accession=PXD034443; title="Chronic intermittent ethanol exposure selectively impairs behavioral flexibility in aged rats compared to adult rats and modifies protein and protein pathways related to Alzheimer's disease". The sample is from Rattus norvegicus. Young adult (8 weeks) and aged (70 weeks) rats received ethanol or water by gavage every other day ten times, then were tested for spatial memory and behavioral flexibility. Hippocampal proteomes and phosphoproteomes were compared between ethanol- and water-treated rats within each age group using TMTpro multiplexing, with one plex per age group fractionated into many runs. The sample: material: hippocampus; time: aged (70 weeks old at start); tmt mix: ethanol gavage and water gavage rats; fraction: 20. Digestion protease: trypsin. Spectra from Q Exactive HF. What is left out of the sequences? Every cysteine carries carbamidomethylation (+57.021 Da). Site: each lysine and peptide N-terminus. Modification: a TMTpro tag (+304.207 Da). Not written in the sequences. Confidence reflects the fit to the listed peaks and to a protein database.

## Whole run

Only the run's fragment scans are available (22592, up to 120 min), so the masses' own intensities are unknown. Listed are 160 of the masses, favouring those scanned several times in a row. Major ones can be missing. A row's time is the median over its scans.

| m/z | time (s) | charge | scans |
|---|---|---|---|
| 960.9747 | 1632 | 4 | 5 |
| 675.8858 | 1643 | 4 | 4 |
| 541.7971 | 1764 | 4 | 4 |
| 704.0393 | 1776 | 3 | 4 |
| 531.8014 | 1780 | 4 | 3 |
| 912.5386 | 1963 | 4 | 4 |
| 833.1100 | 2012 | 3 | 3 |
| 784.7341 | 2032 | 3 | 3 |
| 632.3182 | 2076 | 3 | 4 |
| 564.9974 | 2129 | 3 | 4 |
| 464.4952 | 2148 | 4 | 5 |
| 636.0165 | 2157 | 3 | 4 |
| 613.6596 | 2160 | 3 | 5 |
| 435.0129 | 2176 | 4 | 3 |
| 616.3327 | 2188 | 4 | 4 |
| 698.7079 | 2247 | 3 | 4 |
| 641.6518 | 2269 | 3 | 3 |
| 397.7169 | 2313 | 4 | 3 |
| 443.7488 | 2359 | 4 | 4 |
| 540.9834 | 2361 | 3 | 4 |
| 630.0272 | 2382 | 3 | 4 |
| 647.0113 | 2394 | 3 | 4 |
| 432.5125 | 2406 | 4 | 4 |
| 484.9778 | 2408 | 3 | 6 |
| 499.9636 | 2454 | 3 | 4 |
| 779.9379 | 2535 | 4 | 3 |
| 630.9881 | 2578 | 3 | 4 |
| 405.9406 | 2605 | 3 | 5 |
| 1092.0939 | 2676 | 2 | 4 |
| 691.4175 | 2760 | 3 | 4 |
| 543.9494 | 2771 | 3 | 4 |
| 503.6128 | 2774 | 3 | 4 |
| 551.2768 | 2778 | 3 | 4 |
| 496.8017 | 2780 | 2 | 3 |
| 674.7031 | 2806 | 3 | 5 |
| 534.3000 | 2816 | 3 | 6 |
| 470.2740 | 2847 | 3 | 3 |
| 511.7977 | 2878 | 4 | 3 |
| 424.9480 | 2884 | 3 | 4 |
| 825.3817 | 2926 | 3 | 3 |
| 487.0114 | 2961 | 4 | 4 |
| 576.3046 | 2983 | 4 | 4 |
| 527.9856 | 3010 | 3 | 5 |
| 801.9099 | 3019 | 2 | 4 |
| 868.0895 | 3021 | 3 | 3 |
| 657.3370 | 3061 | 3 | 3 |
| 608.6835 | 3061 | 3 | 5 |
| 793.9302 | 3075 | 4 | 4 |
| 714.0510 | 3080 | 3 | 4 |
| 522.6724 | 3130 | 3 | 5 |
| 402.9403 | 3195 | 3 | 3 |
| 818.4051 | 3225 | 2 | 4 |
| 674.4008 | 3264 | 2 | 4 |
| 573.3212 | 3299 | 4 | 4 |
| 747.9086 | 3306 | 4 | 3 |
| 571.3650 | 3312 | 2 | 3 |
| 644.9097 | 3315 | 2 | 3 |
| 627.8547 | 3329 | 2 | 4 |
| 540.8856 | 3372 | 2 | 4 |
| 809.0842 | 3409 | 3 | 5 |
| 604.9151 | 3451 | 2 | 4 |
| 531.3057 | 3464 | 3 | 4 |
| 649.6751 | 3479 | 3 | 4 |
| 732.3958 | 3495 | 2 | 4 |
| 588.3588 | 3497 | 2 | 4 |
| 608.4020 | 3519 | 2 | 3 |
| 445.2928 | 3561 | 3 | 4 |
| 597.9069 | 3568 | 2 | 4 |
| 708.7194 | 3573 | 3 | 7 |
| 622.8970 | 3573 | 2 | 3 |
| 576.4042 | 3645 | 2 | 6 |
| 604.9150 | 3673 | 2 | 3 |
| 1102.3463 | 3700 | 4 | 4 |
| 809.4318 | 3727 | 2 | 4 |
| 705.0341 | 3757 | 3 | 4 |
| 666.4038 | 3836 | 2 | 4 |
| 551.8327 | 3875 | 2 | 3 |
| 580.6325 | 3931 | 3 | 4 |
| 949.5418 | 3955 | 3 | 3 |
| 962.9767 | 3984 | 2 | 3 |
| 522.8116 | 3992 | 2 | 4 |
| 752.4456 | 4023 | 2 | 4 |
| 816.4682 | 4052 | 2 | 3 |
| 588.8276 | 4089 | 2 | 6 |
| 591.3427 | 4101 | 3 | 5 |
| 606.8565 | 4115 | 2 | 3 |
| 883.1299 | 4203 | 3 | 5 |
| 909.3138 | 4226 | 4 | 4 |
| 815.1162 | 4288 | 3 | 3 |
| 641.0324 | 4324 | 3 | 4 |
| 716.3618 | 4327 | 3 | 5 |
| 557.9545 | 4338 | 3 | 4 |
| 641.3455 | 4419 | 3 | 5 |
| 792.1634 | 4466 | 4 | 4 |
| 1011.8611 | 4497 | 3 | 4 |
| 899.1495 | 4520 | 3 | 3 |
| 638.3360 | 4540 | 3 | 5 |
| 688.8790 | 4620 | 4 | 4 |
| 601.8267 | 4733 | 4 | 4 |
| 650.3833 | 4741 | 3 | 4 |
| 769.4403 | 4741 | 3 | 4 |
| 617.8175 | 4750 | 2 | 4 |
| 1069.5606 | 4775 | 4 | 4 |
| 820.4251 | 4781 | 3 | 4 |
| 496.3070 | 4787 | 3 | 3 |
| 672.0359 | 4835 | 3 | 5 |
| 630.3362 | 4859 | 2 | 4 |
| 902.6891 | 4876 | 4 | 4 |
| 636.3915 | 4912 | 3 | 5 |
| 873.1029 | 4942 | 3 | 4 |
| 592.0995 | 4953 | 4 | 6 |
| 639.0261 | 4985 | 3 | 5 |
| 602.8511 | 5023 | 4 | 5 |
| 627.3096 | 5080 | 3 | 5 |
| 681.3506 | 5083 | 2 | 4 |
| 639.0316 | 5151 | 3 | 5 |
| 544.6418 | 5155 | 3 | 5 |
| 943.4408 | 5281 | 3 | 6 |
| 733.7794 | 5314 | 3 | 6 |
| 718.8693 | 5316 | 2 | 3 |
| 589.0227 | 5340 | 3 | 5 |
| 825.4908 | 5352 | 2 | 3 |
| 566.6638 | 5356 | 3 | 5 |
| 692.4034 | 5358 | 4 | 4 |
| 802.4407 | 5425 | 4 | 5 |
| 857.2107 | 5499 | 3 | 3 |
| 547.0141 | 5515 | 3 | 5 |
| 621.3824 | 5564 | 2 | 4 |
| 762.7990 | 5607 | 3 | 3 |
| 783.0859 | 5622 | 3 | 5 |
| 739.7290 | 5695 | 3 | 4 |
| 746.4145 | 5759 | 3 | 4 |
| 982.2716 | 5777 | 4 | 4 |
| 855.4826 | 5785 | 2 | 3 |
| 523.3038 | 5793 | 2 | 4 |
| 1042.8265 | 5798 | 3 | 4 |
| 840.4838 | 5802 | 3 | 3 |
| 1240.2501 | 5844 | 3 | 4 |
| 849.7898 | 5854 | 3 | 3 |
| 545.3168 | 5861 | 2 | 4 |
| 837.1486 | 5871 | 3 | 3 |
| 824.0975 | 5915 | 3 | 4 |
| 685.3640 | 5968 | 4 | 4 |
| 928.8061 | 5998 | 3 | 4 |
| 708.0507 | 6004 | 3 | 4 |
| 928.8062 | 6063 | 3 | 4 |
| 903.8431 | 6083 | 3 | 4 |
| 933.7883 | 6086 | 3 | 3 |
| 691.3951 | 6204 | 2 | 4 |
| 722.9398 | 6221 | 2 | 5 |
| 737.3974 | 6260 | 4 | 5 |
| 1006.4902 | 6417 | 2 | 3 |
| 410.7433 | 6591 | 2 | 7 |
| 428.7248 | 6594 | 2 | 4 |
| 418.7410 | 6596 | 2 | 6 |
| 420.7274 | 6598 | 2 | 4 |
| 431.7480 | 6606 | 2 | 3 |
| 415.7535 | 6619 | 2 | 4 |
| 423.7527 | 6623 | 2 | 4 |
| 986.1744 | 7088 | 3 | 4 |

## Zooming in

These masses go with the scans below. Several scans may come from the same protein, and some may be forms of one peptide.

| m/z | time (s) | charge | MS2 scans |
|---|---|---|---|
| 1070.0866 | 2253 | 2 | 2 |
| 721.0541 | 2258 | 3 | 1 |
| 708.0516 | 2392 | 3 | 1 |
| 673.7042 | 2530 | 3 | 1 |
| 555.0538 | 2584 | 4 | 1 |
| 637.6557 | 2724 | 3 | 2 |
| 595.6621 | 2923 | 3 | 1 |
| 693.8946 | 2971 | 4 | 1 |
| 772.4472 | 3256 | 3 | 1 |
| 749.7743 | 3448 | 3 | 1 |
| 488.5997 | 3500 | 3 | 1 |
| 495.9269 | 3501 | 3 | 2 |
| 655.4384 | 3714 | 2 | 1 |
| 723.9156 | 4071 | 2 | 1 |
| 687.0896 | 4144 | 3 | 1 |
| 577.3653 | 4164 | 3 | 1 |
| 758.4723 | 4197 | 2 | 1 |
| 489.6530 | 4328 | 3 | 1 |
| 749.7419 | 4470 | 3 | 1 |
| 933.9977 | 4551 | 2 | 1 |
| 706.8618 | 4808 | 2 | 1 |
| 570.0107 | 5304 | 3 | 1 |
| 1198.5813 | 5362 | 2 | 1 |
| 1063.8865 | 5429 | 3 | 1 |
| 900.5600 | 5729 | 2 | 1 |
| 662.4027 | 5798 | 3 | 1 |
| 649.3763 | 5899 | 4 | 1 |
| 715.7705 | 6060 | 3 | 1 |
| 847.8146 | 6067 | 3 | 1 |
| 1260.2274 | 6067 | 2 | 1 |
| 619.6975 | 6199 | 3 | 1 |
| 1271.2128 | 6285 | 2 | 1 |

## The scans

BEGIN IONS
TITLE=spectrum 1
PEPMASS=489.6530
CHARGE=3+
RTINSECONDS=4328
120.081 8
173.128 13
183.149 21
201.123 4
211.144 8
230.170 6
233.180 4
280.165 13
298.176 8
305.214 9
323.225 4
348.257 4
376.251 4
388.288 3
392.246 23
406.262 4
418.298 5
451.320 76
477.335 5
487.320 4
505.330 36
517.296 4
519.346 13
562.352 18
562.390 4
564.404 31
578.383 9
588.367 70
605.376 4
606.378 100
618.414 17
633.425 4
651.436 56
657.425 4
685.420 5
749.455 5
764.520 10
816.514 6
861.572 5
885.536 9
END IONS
Annotated peaks:
mz,ion
173.128,int. LS-CO
183.149,int. PL-CO
201.123,int. LS
211.144,int. PL
280.165,int. PLS-H2O
298.176,int. PLS
305.214,whole tag
392.246,b1
451.320,y1
477.335,a2
487.320,b2-H2O
505.330,b2
564.404,y2
578.383,a3
588.367,b3-H2O
606.378,b3
633.425,y3-H2O
651.436,y3
685.420,b4-H2O
764.520,y4
816.514,b5
861.572,y5
885.536,b6-H2O
Match: SLTPLSLK
Estimated confidence: 99%
Runners-up: nothing close
From: Neuronal tyrosine-phosphorylated phosphoinositide-3-kinase adaptor 2 (Nyap2, A0A8I5ZK71)

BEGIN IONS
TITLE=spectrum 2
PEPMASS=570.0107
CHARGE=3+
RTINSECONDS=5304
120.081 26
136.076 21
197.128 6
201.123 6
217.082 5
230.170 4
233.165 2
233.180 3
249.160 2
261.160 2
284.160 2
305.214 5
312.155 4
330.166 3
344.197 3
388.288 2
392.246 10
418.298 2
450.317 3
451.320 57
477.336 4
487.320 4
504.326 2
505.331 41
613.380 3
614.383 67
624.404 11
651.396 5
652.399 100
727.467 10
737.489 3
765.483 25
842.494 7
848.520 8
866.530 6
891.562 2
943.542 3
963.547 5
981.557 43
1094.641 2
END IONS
Annotated peaks:
mz,ion
120.081,imm F
136.076,imm Y
217.082,int. TD
233.165,int. LF-CO
261.160,int. LF
305.214,whole tag
312.155,int. LTD-H2O
330.166,int. LTD
392.246,b1
451.320,y1
477.336,a2
487.320,b2-H2O
505.331,b2
614.383,y2
624.404,a3
652.399,b3
727.467,y3
737.489,a4
765.483,b4
842.494,y4
848.520,b5-H2O
866.530,b5
943.542,y5
963.547,b6-H2O
981.557,b6
1094.641,b7
Match: SLFLTDLYK
Estimated confidence: 99%
Runners-up: nothing close
From: Septin-5 (Septin5, Q9JJM9)

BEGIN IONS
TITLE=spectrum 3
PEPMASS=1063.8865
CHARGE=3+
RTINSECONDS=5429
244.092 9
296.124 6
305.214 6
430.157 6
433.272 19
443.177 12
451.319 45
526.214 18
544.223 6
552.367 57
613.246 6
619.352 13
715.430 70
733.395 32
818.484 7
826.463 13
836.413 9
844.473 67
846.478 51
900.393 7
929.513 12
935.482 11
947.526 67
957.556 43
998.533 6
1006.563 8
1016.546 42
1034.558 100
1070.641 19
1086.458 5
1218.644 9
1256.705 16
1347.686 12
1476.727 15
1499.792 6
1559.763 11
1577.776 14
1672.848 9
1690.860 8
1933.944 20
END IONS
Annotated peaks:
mz,ion
244.092,int. NE
305.214,whole tag
430.157,int. NEGE
433.272,b1
443.177,int. PSEE
451.319,y1
544.223,int. PSEET
552.367,y2
619.352,b2
715.430,y3
733.395,b3
818.484,a4
826.463,y4-H2O
844.473,y4
846.478,b4
929.513,b5-H2O
947.526,b5
957.556,y5
1006.563,a6
1016.546,b6-H2O
1034.558,b6
1070.641,y6
1218.644,b8
1256.705,y8
1347.686,b9
1476.727,b10
1499.792,y10
1559.763,b11-H2O
1577.776,b11
1672.848,b12-H2O
1690.860,b12
1933.944,b14
Match: QWNLTSPSEETLNEGELLEYTK
Estimated confidence: 99%
Runners-up: nothing close
From: Calmodulin-regulated spectrin-associated protein 2 (Camsap2, D4AEC2)

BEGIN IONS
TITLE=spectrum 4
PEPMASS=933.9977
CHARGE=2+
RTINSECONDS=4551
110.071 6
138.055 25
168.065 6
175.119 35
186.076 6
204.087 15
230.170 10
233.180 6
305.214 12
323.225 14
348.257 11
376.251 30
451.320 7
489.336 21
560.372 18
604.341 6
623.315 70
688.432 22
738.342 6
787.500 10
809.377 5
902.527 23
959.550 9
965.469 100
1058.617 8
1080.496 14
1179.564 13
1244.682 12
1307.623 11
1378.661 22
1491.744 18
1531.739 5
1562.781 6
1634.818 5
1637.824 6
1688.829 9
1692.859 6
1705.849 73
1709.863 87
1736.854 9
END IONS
Annotated peaks:
mz,ion
175.119,y1
305.214,whole tag
348.257,a1
376.251,b1
489.336,b2
560.372,b3
623.315,y5
688.432,b4
738.342,y6
787.500,b5
809.377,y7
902.527,b6
959.550,b7
965.469,y9
1058.617,b8
1080.496,y10
1179.564,y11
1244.682,b10
1307.623,y12
1378.661,y13
1491.744,y14
Match: ALAQVDGVADFSVDR
Estimated confidence: 99%
Runners-up: nothing close
From: Oxygen-dependent coproporphyrinogen-III oxidase, mitochondrial (Cpox, Q3B7D0)

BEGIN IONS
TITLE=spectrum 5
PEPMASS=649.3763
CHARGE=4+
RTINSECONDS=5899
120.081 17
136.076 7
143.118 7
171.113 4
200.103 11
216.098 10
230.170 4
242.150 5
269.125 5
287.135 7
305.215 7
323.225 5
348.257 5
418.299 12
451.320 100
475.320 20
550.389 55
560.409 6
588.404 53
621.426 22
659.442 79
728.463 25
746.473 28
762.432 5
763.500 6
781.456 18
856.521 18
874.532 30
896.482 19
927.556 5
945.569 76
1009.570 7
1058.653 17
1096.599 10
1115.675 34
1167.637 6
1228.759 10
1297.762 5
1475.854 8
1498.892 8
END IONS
Annotated peaks:
mz,ion
143.118,int. GI-CO
171.113,int. GI
200.103,int. QA
216.098,int. SQ
242.150,int. GIA
269.125,int. ASQ-H2O
287.135,int. ASQ
305.215,whole tag
418.299,b1
451.320,y1
475.320,b2
550.389,y2
560.409,a3
588.404,b3
621.426,y3
659.442,b4
728.463,b5-H2O
746.473,b5
781.456,y4
856.521,b6-H2O
874.532,b6
896.482,y5
927.556,b7-H2O
945.569,b7
1009.570,y6
1058.653,b8
1096.599,y7
1115.675,b9
1167.637,y8
1228.759,b10
1498.892,b13
Match: IGIASQALGIAQASLDCAVK
Estimated confidence: 99%
Runners-up: nothing close
From: Short-chain specific acyl-CoA dehydrogenase, mitochondrial (Acads, P15651)

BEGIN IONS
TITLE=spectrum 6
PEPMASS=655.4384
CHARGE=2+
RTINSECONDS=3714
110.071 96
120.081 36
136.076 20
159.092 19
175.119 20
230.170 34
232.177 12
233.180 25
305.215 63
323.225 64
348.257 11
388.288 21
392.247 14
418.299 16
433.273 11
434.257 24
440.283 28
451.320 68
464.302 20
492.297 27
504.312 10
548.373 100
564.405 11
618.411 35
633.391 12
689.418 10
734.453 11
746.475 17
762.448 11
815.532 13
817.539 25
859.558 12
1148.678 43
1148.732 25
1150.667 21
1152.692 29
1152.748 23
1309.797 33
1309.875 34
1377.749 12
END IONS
Annotated peaks:
mz,ion
305.215,whole tag
348.257,a1
433.273,b2
451.320,y1
564.405,y2
633.391,b4
746.475,b5
859.558,b6
1309.875,prec
Match: AGSLILK
Estimated confidence: 55%
Runners-up: IAGSIIK (35%)
More than one peptide fits the precursor and some of the fragments.
From: Calmodulin-regulated spectrin-associated protein 2 (Camsap2, D4AEC2), if the peptide is right

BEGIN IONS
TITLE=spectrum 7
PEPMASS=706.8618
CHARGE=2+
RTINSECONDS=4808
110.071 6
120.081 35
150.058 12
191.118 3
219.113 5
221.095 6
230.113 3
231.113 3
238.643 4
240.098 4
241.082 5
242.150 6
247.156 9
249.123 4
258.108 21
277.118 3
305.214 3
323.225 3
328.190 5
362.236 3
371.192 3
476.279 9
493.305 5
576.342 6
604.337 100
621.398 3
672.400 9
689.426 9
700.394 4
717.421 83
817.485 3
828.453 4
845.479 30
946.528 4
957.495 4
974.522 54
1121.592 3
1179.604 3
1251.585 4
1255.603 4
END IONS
Annotated peaks:
mz,ion
120.081,imm F
150.058,y1
191.118,int. FA-CO
219.113,int. FA
221.095,y2
230.113,int. QE-CO
240.098,int. QE-H2O
242.150,int. QL
249.123,int. EF-CO
258.108,int. QE
277.118,int. EF
305.214,whole tag
362.236,b1
371.192,int. LQE
476.279,b2
576.342,a3
604.337,b3
689.426,a4
700.394,b4-NH3
717.421,b4
817.485,a5
828.453,b5-NH3
845.479,b5
946.528,a6
957.495,b6-NH3
974.522,b6
1121.592,b7
Match: GNQLQEFAAM
Estimated confidence: 99%
Runners-up: nothing close
From: COP9 signalosome complex subunit 4 (Cops4, Q68FS2)

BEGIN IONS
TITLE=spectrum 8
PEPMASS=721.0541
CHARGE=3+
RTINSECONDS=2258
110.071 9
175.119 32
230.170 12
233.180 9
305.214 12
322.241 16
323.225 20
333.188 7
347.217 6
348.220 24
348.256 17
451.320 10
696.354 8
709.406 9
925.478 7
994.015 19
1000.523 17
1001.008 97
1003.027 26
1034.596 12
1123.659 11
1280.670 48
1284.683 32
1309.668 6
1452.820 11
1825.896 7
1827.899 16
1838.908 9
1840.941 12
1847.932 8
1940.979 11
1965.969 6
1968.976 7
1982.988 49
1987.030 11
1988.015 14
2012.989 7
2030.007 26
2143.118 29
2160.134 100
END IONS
Annotated peaks: nothing assigned
Match: unknown

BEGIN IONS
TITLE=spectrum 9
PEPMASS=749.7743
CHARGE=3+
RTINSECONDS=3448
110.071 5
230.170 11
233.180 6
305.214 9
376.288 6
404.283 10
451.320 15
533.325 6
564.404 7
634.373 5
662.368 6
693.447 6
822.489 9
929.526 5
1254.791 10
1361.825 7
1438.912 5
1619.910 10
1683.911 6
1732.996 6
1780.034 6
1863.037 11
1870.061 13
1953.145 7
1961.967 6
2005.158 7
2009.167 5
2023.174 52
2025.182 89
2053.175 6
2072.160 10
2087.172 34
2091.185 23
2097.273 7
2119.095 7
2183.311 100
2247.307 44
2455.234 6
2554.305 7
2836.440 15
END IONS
Annotated peaks:
mz,ion
305.214,whole tag
376.288,a1
404.283,b1
451.320,y1
533.325,b2
564.404,y2
634.373,a3
662.368,b3
693.447,y3
822.489,y4
929.526,b6-CH4SO
1254.791,y5
1361.825,b7-CH4SO
1438.912,y7
1619.910,b9-CH4SO
1683.911,b9
1732.996,b10-CH4SO
1780.034,y10-CH4SO
2247.307,prec
Match: VEEM[+15.9949]AIKEEIK
Estimated confidence: 90%
Runners-up: nothing close
From: Neurofilament medium polypeptide (Nefm, P12839)

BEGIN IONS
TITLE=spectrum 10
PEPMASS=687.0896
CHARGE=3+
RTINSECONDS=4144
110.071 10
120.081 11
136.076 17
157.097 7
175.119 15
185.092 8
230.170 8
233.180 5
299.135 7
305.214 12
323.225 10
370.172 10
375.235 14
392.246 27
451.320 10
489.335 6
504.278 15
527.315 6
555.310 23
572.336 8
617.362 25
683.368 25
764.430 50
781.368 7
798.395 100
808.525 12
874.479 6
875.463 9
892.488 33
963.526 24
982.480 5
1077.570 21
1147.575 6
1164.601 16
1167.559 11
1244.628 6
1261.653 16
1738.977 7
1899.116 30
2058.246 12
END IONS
Annotated peaks:
mz,ion
120.081,imm F
305.214,whole tag
451.320,y1
617.362,b6-H2O^2
808.525,y4
Match: WVDGGKPLFK
Estimated confidence: 55%
Runners-up: nothing close
From: Dedicator of cytokinesis 10 (Dock10, A0A8I6ADN8), if the peptide is right

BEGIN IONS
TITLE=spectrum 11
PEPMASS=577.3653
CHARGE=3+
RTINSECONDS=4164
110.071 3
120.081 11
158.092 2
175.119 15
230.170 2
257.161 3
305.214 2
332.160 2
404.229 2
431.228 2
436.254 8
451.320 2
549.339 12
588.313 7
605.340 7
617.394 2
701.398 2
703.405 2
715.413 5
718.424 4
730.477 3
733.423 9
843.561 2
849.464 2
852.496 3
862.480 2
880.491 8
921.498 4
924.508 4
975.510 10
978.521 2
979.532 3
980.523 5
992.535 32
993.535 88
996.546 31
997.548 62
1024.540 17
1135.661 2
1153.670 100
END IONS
Annotated peaks:
mz,ion
110.071,imm H
305.214,whole tag
451.320,y1
617.394,b3
703.405,y3
730.477,b4
843.561,b5
Match: IQALLLAHDK
Estimated confidence: 60%
Runners-up: nothing close
From: Protein PALS1 (Pals1, B4F7E7), if the peptide is right

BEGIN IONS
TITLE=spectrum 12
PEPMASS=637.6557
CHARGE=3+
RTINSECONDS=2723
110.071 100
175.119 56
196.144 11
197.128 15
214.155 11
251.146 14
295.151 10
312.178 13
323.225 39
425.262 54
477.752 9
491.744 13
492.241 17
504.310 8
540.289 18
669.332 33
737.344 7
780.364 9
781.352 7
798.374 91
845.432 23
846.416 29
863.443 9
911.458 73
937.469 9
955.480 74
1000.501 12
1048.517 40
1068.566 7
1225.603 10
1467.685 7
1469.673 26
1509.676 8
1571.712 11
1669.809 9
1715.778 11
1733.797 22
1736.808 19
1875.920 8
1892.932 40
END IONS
Annotated peaks:
mz,ion
110.071,imm H
175.119,y1
295.151,y2-NH3
312.178,y2
425.262,y3
491.744,b6-H2O^2
492.241,b6-NH3^2
540.289,y4
669.332,y5
780.364,y6-H2O
781.352,y6-NH3
798.374,y6
845.432,b5-H2O
846.416,b5-NH3
863.443,b5
911.458,y7
1000.501,b6
1048.517,y8
1225.603,b8-NH3
1469.673,b10-NH3
Match: QLDSDHLEEDIHR
Estimated confidence: 99%
Runners-up: nothing close
From: Neurofilament medium polypeptide (Nefm, P12839)

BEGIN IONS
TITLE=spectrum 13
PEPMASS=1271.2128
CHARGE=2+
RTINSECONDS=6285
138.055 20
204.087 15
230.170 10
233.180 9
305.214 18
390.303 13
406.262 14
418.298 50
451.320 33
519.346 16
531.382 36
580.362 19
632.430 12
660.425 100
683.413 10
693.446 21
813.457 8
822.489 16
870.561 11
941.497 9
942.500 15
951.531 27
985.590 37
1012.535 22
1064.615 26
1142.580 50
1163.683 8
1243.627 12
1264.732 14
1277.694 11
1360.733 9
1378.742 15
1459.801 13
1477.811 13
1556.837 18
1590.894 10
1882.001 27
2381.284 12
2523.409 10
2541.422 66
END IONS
Annotated peaks:
mz,ion
305.214,whole tag
390.303,a1
418.298,b1
451.320,y1
531.382,b2
580.362,y2
632.430,a3
660.425,b3
693.446,y3
822.489,y4
870.561,b5
941.497,y13^2
951.531,y5
985.590,b6
1064.615,y6
1163.683,y7
1264.732,y8
1277.694,b8
1360.733,b9-H2O
1378.742,b9
1459.801,b10-H2O
1477.811,b10
1556.837,y10
1590.894,b11
1882.001,y13
2541.422,prec
Match: LLEPLDYETVIEELEK
Estimated confidence: 99%
Runners-up: nothing close
From: Dedicator of cytokinesis 10 (Dock10, A0A8I6ADN8)

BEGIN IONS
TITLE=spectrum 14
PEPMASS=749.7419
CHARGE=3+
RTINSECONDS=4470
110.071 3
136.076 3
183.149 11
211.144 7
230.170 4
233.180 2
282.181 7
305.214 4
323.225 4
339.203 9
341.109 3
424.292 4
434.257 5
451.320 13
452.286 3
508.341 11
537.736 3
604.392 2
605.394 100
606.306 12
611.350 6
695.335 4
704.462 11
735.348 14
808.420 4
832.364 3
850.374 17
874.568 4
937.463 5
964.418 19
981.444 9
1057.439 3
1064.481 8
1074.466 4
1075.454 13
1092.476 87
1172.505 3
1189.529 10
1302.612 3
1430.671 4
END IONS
Annotated peaks:
mz,ion
183.149,int. PL-CO
211.144,int. PL
282.181,int. PLA
305.214,whole tag
339.203,int. QPL
434.257,b1
451.320,y1
452.286,int. PLAGL
508.341,y2
605.394,y3
606.306,b3
704.462,y4
735.348,b4
832.364,b5-H2O
850.374,b5
874.568,y6
964.418,b6
1064.481,a7
1074.466,b7-H2O
1075.454,b7-NH3
1092.476,b7
1172.505,b8-NH3
1189.529,b8
1302.612,b9
1430.671,b11
Match: EGDEDNQPLAGLVPGK
Estimated confidence: 99%
Runners-up: nothing close
From: Protein PALS1 (Pals1, B4F7E7)

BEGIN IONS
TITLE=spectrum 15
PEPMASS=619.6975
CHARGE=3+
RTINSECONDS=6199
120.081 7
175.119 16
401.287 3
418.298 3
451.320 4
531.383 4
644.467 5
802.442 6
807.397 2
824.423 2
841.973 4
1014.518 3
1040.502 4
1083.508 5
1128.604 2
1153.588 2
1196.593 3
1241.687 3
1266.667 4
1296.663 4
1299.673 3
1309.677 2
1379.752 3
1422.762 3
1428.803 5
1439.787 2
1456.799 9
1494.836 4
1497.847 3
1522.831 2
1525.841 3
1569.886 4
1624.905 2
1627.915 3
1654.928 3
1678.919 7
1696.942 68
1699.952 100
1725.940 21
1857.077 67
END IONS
Annotated peaks:
mz,ion
120.081,imm F
175.119,y1
401.287,y3
418.298,b1
531.383,b2
644.467,b3
802.442,y7
1083.508,y9-NH3
1196.593,y10-NH3
1309.677,y11-NH3
1422.762,y12-NH3
1428.803,a10
1439.787,y12
1456.799,b10
1569.886,b11
1857.077,prec
Match: ILLIFEGTNEILR and a sodium ion in place of a proton (+21.982 Da), position not fixed by the fragments
Estimated confidence: 90%
Runners-up: nothing close
From: Complex I assembly factor ACAD9, mitochondrial (Acad9, B1WC61)

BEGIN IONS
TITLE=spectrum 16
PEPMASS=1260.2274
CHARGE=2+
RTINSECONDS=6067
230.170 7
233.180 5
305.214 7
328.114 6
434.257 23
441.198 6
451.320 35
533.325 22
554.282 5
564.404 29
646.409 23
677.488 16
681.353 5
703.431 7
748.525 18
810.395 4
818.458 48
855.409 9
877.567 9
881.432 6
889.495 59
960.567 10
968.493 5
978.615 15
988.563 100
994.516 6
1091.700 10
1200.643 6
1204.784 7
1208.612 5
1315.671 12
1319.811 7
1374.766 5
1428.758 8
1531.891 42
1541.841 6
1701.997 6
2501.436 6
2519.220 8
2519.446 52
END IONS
Annotated peaks:
mz,ion
305.214,whole tag
328.114,int. PDD
434.257,b1
441.198,int. PDDI
451.320,y1
533.325,b2
554.282,int. PDDIL
564.404,y2
646.409,b3
677.488,y3
703.431,b4
748.525,y4
818.458,b5
877.567,y5
889.495,b6
960.567,a7
978.615,y6
988.563,b7
1091.700,y7
1200.643,b9
1204.784,y8
1315.671,b10
1319.811,y9
1428.758,b11
1531.891,y11
1541.841,b12
1701.997,y13
2519.446,prec
Match: EVLGDAVPDDILTEAILK
Estimated confidence: 99%
Runners-up: nothing close
From: HBS1-like protein (Hbs1l, Q6AXM7)

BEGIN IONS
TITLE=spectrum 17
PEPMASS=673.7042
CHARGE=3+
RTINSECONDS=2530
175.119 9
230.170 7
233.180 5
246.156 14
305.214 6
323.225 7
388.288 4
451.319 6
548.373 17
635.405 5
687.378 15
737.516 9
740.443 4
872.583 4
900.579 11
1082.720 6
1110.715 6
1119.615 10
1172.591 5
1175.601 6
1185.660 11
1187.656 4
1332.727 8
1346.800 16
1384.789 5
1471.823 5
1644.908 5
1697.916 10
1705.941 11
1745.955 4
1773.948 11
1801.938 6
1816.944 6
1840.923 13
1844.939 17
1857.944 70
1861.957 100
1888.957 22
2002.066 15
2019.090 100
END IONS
Annotated peaks:
mz,ion
175.119,y1
246.156,y2
305.214,whole tag
687.378,y6
737.516,b1
1332.727,b6
1644.908,b9
1745.955,a10
1773.948,b10
2019.090,prec
Match: KLEESDALQEAR + a sodium ion in place of a proton (+21.982 Da) (site open)
Estimated confidence: 40%
Runners-up: nothing close
From: Mitochondrial import inner membrane translocase subunit TIM44 (Timm44, O35094), if the peptide is right

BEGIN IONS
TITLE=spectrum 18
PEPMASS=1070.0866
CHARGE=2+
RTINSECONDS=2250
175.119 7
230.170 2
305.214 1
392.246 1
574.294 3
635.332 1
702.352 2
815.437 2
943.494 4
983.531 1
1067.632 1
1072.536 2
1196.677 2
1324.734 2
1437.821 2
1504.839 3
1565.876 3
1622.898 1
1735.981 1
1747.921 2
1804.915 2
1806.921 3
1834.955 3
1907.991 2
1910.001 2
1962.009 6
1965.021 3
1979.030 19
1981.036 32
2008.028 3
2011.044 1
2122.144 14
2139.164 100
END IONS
Annotated peaks:
mz,ion
175.119,y1
305.214,whole tag
392.246,b1
574.294,y5
635.332,b3
702.352,y6
815.437,y7
943.494,y8
1067.632,b4
1072.536,y9
1196.677,b5
1324.734,b6
1437.821,b7
1504.839,y10
1565.876,b8
1622.898,b9
1735.981,b10
1747.921,y12
2139.164,prec
Match: SNEKEQLQGLNDR
Estimated confidence: 99%
Runners-up: nothing close
From: Neurofilament medium polypeptide (Nefm, P12839)

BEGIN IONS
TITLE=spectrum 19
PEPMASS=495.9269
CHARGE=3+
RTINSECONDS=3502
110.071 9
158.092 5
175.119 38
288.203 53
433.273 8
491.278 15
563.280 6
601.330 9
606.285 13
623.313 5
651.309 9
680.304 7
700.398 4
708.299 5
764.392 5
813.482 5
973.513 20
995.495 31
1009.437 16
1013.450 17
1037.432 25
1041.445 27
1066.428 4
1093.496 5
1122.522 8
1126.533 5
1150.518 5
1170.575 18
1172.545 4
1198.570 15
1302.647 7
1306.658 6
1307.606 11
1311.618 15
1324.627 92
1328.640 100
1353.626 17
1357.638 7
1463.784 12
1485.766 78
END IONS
Annotated peaks:
mz,ion
158.092,y1-NH3
175.119,y1
288.203,y2
491.278,b2
606.285,y5-NH3
623.313,y5
651.309,b3
764.392,b4
995.495,y8
1093.496,y9-NH3
1170.575,a8
1198.570,b8
1485.766,prec
Match: ADCLVPSEIR plus a sodium ion in place of a proton (+21.982 Da), site not determined
Estimated confidence: 90%
Runners-up: nothing close
From: Septin-5 (Septin5, Q9JJM9)

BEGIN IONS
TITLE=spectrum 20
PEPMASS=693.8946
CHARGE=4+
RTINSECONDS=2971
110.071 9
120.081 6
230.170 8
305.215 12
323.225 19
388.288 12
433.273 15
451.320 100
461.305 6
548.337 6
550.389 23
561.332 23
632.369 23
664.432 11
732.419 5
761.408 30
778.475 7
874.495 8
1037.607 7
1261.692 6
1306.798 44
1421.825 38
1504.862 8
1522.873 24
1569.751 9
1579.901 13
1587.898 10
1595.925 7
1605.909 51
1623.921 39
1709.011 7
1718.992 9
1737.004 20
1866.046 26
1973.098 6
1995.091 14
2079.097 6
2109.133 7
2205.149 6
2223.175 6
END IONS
Annotated peaks:
mz,ion
305.215,whole tag
433.273,b1
451.320,y1
548.337,int. KD
550.389,y2
561.332,b2
632.369,b3
664.432,y3
761.408,b4
778.475,y4
874.495,b5
1306.798,b6
1421.825,b7
1504.862,b8-H2O
1522.873,b8
1595.925,a9
1605.909,b9-H2O
1623.921,b9
1709.011,a10
1718.992,b10-H2O
1737.004,b10
1866.046,b11
1995.091,b12
2109.133,b13
2205.149,b14-H2O
2223.175,b14
Match: QQAEIKDTTLEENNVK
Estimated confidence: 99%
Runners-up: nothing close
From: Coiled coil domain containing 88A (Ccdc88a, A0ABK0LW68)

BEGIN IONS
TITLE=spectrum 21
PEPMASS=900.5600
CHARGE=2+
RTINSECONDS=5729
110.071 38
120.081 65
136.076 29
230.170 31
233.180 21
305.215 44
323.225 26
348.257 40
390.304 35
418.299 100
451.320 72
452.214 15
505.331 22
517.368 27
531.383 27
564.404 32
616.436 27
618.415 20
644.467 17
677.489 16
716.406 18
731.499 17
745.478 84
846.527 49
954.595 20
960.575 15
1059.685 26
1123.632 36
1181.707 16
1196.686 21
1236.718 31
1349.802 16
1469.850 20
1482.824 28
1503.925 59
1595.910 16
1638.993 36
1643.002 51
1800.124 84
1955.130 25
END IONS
Annotated peaks:
mz,ion
136.076,imm Y
305.215,whole tag
390.304,a1
418.299,b1
451.320,y1
505.331,b2
564.404,y2
618.415,b3
677.489,y3
731.499,b4
846.527,b5
954.595,y5
960.575,b6
1123.632,b7
1236.718,b8
1349.802,b9
1800.124,prec
Match: LSLLDNYLIK
Estimated confidence: 99%
Runners-up: nothing close
From: 14-3-3 protein gamma (Ywhag, P61983)

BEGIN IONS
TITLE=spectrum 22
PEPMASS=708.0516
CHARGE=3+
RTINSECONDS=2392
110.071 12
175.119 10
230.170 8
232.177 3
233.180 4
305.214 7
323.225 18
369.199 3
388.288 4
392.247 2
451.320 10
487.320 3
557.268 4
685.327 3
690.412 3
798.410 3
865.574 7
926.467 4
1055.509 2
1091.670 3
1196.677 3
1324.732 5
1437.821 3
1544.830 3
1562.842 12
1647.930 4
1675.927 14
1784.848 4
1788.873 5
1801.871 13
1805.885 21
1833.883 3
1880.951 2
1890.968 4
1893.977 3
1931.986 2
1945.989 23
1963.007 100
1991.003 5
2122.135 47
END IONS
Annotated peaks:
mz,ion
175.119,y1
305.214,whole tag
392.247,b1
557.268,y5
685.327,y6
798.410,y7
926.467,y8
1055.509,y9
1196.677,b5
1324.732,b6
1437.821,b7
2122.135,prec
Match: SNEKEQLQGLN[-17.0265]DR
Estimated confidence: 35%
Runners-up: nothing close
From: Neurofilament medium polypeptide (Nefm, P12839), if the peptide is right

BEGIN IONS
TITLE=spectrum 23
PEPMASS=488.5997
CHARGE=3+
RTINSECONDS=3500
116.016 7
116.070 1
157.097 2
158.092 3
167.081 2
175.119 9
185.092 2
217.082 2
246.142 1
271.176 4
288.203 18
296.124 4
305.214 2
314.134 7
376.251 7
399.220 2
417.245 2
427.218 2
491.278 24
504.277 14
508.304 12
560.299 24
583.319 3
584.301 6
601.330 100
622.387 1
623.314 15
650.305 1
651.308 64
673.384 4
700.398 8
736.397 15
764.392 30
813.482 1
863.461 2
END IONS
Compared with scan 19, the neutral mass is about 21.98 Da lighter. Recurring here: that scan's b2, b3, b4, y1 and y2. Shifted by that mass: that scan's y5 to 601.330.
Annotated peaks:
mz,ion
157.097,int. PS-CO
158.092,y1-NH3
167.081,int. PS-H2O
175.119,y1
185.092,int. PS
217.082,int. SE
271.176,y2-NH3
288.203,y2
296.124,int. PSE-H2O
305.214,whole tag
314.134,int. PSE
376.251,b1
417.245,y3
427.218,int. PSEI
491.278,b2
504.277,y4
583.319,y5-H2O
584.301,y5-NH3
601.330,y5
623.314,a3
651.308,b3
700.398,y6
736.397,a4
764.392,b4
813.482,y7
863.461,b5
Match: ADCLVPSEIR
Estimated confidence: 99%
Runners-up: nothing close
From: Septin-5 (Septin5, Q9JJM9)

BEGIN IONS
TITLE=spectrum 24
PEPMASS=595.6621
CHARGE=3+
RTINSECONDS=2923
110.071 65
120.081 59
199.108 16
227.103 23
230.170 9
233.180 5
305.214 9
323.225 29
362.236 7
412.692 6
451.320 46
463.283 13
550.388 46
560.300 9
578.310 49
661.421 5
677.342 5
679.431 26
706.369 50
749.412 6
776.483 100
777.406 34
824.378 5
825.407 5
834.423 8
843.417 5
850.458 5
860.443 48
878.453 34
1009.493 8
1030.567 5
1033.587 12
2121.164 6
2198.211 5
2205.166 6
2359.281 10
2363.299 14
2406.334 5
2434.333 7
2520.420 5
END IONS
Annotated peaks:
mz,ion
199.108,int. PE-CO
227.103,int. PE
305.214,whole tag
362.236,b1
451.320,y1
463.283,b2
550.388,y2
560.300,b3-H2O
578.310,b3
661.421,y3-H2O
679.431,y3
706.369,b4
749.412,a5
776.483,y4
777.406,b5
850.458,a6
860.443,b6-H2O
878.453,b6
1009.493,b7
Match: GTDQATMPEVK
Estimated confidence: 99%
Runners-up: nothing close
From: Multivesicular body subunit 12B (Mvb12b, A0A8I6ABB8)

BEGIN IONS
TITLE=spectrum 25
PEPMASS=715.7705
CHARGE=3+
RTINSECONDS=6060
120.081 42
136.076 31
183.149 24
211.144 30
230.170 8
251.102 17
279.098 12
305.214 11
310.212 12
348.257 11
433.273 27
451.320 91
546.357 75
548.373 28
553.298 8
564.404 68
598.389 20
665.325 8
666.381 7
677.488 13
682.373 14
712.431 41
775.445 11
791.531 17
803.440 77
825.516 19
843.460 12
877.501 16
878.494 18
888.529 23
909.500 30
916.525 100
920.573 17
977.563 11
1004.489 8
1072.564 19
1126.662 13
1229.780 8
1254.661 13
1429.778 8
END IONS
Annotated peaks:
mz,ion
183.149,int. LP-CO
211.144,int. LP
305.214,whole tag
310.212,int. PLV
433.273,b1
451.320,y1
546.357,b2
553.298,int. PLVEN
564.404,y2
666.381,int. PLVENL
677.488,y3
775.445,a4
791.531,y4
803.440,b4
888.529,a5
916.525,b5
920.573,y5
1126.662,b7
1229.780,y8
Match: QLPCIPLVENLLK
Estimated confidence: 99%
Runners-up: nothing close
From: Calmodulin-regulated spectrin-associated protein 2 (Camsap2, D4AEC2)

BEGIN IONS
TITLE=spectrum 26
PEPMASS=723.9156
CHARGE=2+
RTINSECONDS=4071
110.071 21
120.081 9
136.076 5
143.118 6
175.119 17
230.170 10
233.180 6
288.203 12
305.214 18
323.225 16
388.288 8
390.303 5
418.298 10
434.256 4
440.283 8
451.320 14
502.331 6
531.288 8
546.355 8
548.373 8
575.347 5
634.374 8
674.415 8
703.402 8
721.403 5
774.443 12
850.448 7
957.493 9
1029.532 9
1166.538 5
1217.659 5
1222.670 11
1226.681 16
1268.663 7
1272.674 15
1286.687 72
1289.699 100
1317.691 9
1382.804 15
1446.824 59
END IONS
Annotated peaks:
mz,ion
175.119,y1
288.203,y2
305.214,whole tag
390.303,a1
418.298,b1
531.288,y4
546.355,b2
674.415,b3
1029.532,y8
1446.824,prec
Match: IQQLENELR
Estimated confidence: 85%
Runners-up: nothing close
From: Neurofilament medium polypeptide (Nefm, P12839)

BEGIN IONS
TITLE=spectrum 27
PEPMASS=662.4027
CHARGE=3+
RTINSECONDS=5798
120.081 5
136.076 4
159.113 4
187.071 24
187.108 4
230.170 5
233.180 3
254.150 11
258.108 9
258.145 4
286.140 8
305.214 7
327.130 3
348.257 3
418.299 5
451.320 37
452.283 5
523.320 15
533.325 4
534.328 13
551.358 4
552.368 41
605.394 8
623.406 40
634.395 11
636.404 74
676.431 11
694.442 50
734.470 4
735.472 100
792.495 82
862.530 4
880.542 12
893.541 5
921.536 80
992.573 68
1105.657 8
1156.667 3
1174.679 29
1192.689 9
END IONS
Annotated peaks:
mz,ion
120.081,imm F
159.113,int. SV-CO
187.071,int. GE
187.108,int. SV
258.108,int. GEA
258.145,int. SVA
286.140,int. VGE
305.214,whole tag
451.320,y1
452.283,b1
523.320,b2
552.368,y2
605.394,y3-H2O
623.406,y3
636.404,b3
676.431,y4-H2O
694.442,y4
735.472,b4
792.495,b5
862.530,y6-H2O
880.542,y6
893.541,a6
921.536,b6
992.573,b7
1105.657,b8
1174.679,b9-H2O
1192.689,b9
Match: FALVGEALSVAATK
Estimated confidence: 99%
Runners-up: nothing close
From: Netrin receptor UNC5A (Unc5a, O08721)

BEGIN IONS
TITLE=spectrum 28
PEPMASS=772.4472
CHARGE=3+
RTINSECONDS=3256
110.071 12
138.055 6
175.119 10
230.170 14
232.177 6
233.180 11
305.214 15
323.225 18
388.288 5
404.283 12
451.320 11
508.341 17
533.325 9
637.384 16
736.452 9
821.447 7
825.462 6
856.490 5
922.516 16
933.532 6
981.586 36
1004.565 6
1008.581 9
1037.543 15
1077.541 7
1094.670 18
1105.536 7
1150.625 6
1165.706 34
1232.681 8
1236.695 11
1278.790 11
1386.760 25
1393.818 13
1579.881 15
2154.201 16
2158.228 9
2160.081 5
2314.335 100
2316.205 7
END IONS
Annotated peaks:
mz,ion
305.214,whole tag
451.320,y1
508.341,y2
637.384,y3
736.452,y4
922.516,y6
981.586,b3
1037.543,y7
1094.670,b4
1150.625,y8
1165.706,b5
1278.790,b6
1393.818,b7
1579.881,b9
Match: KEDIAIN[+0.9840]GEVEGK
Estimated confidence: 99%
Runners-up: nothing close
From: Neurofilament medium polypeptide (Nefm, P12839)

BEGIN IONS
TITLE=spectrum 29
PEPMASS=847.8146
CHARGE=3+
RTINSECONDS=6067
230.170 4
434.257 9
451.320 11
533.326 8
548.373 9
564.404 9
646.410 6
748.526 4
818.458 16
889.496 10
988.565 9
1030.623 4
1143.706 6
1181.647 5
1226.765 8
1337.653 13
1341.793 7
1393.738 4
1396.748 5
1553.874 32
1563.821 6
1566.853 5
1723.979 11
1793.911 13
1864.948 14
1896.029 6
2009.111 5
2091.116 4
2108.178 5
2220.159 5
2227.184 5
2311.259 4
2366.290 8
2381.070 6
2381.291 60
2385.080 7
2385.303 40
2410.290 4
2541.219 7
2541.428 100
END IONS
Against scan 16, the neutral mass is about 21.98 Da heavier. The peaks in common include scan 16's b2, b3, b5, b6, b7, y1, y2 and y4. Shifted by that mass: that scan's b10 to 1337.653, b12 to 1563.821, y9 to 1341.793, y11 to 1553.874, y13 to 1723.979.
Annotated peaks:
mz,ion
434.257,b1
451.320,y1
533.326,b2
564.404,y2
646.410,b3
748.526,y4
818.458,b5
889.496,b6
988.565,b7
1337.653,b10
1341.793,y9
1553.874,y11
1563.821,b12
1723.979,y13
1793.911,b14
1864.948,b15
1896.029,y15
2009.111,y16
2091.116,b17
2108.178,y17
2541.428,prec
Match: EVLGDAVPDDILTEAILK with a sodium ion in place of a proton (+21.982 Da) (unlocalised)
Estimated confidence: 90%
Runners-up: nothing close
From: HBS1-like protein (Hbs1l, Q6AXM7)

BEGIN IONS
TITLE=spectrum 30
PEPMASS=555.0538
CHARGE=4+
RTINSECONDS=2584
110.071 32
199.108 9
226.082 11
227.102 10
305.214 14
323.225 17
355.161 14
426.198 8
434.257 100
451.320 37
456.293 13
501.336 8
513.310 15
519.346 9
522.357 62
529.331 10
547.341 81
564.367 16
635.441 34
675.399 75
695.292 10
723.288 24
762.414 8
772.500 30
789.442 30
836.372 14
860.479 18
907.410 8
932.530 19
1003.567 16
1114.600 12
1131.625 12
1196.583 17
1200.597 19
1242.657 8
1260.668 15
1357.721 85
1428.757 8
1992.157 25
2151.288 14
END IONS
Annotated peaks:
mz,ion
110.071,imm H
199.108,int. PE-CO
227.102,int. PE
305.214,whole tag
355.161,int. PEQ
426.198,int. APEQ
434.257,b1
451.320,y1
519.346,a2
522.357,y2
529.331,b2-H2O
547.341,b2
635.441,y3
675.399,b3
723.288,int. PEQACH
772.500,y4
789.442,b4
860.479,b5
932.530,y5
1003.567,y6
1114.600,y7-NH3
1131.625,y7
1242.657,y8-H2O
1260.668,y8
1357.721,y9
1428.757,y10
Match: EIQNAPEQACHLAK
Estimated confidence: 99%
Runners-up: nothing close
From: 14-3-3 protein gamma (Ywhag, P61983)

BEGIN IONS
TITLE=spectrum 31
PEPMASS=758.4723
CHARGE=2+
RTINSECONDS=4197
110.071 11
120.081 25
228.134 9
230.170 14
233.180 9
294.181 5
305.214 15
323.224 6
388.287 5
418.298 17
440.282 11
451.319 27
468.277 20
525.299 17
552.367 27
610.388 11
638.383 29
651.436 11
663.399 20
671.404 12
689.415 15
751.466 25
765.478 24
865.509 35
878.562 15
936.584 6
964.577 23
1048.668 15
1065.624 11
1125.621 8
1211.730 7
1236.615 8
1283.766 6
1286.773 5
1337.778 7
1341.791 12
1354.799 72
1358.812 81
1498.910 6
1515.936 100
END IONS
Annotated peaks:
mz,ion
305.214,whole tag
440.282,a1
451.319,y1
468.277,b1
525.299,b2
552.367,y2
610.388,a3
638.383,b3
651.436,y3
751.466,b4
765.478,y4
865.509,b5
878.562,y5
936.584,a6
964.577,b6
1048.668,y7
1065.624,b7
1515.936,prec
Match: YGLLNVTK
Estimated confidence: 99%
Runners-up: nothing close
From: Rho GTPase-activating protein 12 (Arhgap12, A0A8I6AN18)

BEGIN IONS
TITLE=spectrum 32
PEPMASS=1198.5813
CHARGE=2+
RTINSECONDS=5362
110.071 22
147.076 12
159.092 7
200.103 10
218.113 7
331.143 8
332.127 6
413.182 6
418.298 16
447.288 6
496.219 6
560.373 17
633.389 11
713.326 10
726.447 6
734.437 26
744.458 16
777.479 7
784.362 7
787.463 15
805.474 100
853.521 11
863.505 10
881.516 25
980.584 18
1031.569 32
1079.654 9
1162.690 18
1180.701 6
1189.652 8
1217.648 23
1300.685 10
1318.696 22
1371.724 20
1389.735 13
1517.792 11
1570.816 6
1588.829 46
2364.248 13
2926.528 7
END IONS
Annotated peaks:
mz,ion
147.076,y1
159.092,imm W
200.103,y2-H2O
218.113,y2
331.143,y3-H2O
332.127,y3-NH3
413.182,int. PEW
418.298,b1
633.389,b3
713.326,int. PEWTAQ
734.437,b4
777.479,a5
787.463,b5-H2O
805.474,b5
1031.569,b7
1189.652,a8
1217.648,b8
1300.685,b9-H2O
1318.696,b9
1371.724,b10-H2O
1389.735,b10
1517.792,b11
1570.816,b12-H2O
1588.829,b12
Match: ISQTAPEWTAQAMEAQMAQ
Estimated confidence: 99%
Runners-up: nothing close
From: COP9 signalosome complex subunit 4 (Cops4, Q68FS2)

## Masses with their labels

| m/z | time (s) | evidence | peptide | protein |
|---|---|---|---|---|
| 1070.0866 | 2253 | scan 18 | SNEKEQLQGLNDR | Nefm |
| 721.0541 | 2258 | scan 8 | no label | - |
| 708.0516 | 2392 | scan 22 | SNEKEQLQGLN[-17.0265]DR (only a guess) | Nefm, if the peptide is right |
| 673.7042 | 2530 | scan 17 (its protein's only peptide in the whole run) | KLEESDALQEAR + a sodium ion in place of a proton (+21.982 Da) (site open) (only a guess) | Timm44, if the peptide is right (rests on one peptide) |
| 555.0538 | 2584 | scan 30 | EIQNAPEQACHLAK | Ywhag |
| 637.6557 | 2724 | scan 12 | QLDSDHLEEDIHR | Nefm |
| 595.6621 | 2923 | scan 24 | GTDQATMPEVK | Mvb12b |
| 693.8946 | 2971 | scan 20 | QQAEIKDTTLEENNVK | Ccdc88a |
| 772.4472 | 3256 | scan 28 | KEDIAIN[+0.9840]GEVEGK | Nefm |
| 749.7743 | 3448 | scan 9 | VEEM[+15.9949]AIKEEIK | Nefm |
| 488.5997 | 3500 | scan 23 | ADCLVPSEIR | Septin5 |
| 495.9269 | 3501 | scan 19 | ADCLVPSEIR + a sodium ion in place of a proton (+21.982 Da) (site open) | Septin5 |
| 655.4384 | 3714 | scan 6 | AGSLILK (uncertain) | Camsap2, if the peptide is right |
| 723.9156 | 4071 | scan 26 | IQQLENELR | Nefm |
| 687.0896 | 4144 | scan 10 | WVDGGKPLFK (uncertain) | Dock10, if the peptide is right |
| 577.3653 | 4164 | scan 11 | IQALLLAHDK (uncertain) | Pals1, if the peptide is right |
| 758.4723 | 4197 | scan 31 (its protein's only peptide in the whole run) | YGLLNVTK | Arhgap12 (rests on one peptide) |
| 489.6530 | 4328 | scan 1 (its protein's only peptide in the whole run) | SLTPLSLK | Nyap2 (rests on one peptide) |
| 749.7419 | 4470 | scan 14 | EGDEDNQPLAGLVPGK | Pals1 |
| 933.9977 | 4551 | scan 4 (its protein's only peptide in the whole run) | ALAQVDGVADFSVDR | Cpox (rests on one peptide) |
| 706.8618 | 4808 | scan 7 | GNQLQEFAAM | Cops4 |
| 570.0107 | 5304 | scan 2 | SLFLTDLYK | Septin5 |
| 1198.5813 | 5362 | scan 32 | ISQTAPEWTAQAMEAQMAQ | Cops4 |
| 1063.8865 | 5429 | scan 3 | QWNLTSPSEETLNEGELLEYTK | Camsap2 |
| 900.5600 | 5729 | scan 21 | LSLLDNYLIK | Ywhag |
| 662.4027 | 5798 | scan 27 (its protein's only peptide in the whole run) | FALVGEALSVAATK | Unc5a (rests on one peptide) |
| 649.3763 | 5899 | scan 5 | IGIASQALGIAQASLDCAVK | Acads |
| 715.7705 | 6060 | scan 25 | QLPCIPLVENLLK | Camsap2 |
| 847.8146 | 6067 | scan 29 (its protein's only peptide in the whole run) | EVLGDAVPDDILTEAILK and a sodium ion in place of a proton (+21.982 Da), position not fixed by the fragments | Hbs1l (rests on one peptide) |
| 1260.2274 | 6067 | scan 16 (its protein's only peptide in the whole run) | EVLGDAVPDDILTEAILK | Hbs1l (rests on one peptide) |
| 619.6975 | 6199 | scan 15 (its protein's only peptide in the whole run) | ILLIFEGTNEILR + a sodium ion in place of a proton (+21.982 Da) (site open) | Acad9 (rests on one peptide) |
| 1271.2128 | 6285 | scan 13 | LLEPLDYETVIEELEK | Dock10 |

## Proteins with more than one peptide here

- Scans 2, 19 and 23: 2 peptides of Septin-5 (Septin5, Q9JJM9). These scans cover residues 63-71 and 191-200 of its 369 residues.
- Scans 3 and 25: 2 peptides of Calmodulin-regulated spectrin-associated protein 2 (Camsap2, D4AEC2). These scans cover residues 238-250 and 855-876 of its 1470 residues. Scan 6 may belong here too.
- Scans 7 and 32: 2 peptides of COP9 signalosome complex subunit 4 (Cops4, Q68FS2). These scans cover residues 275-284 and 388-406 of its 406 residues.
- Scans 9, 12, 18, 26 and 28: 5 peptides of Neurofilament medium polypeptide (Nefm, P12839). These scans cover residues 98-110, 171-183, 362-370, 585-595 and 727-739 of its 846 residues. Scan 22 may belong here too.
- Scans 21 and 30: 2 peptides of 14-3-3 protein gamma (Ywhag, P61983). These scans cover residues 101-110 and 185-198 of its 247 residues.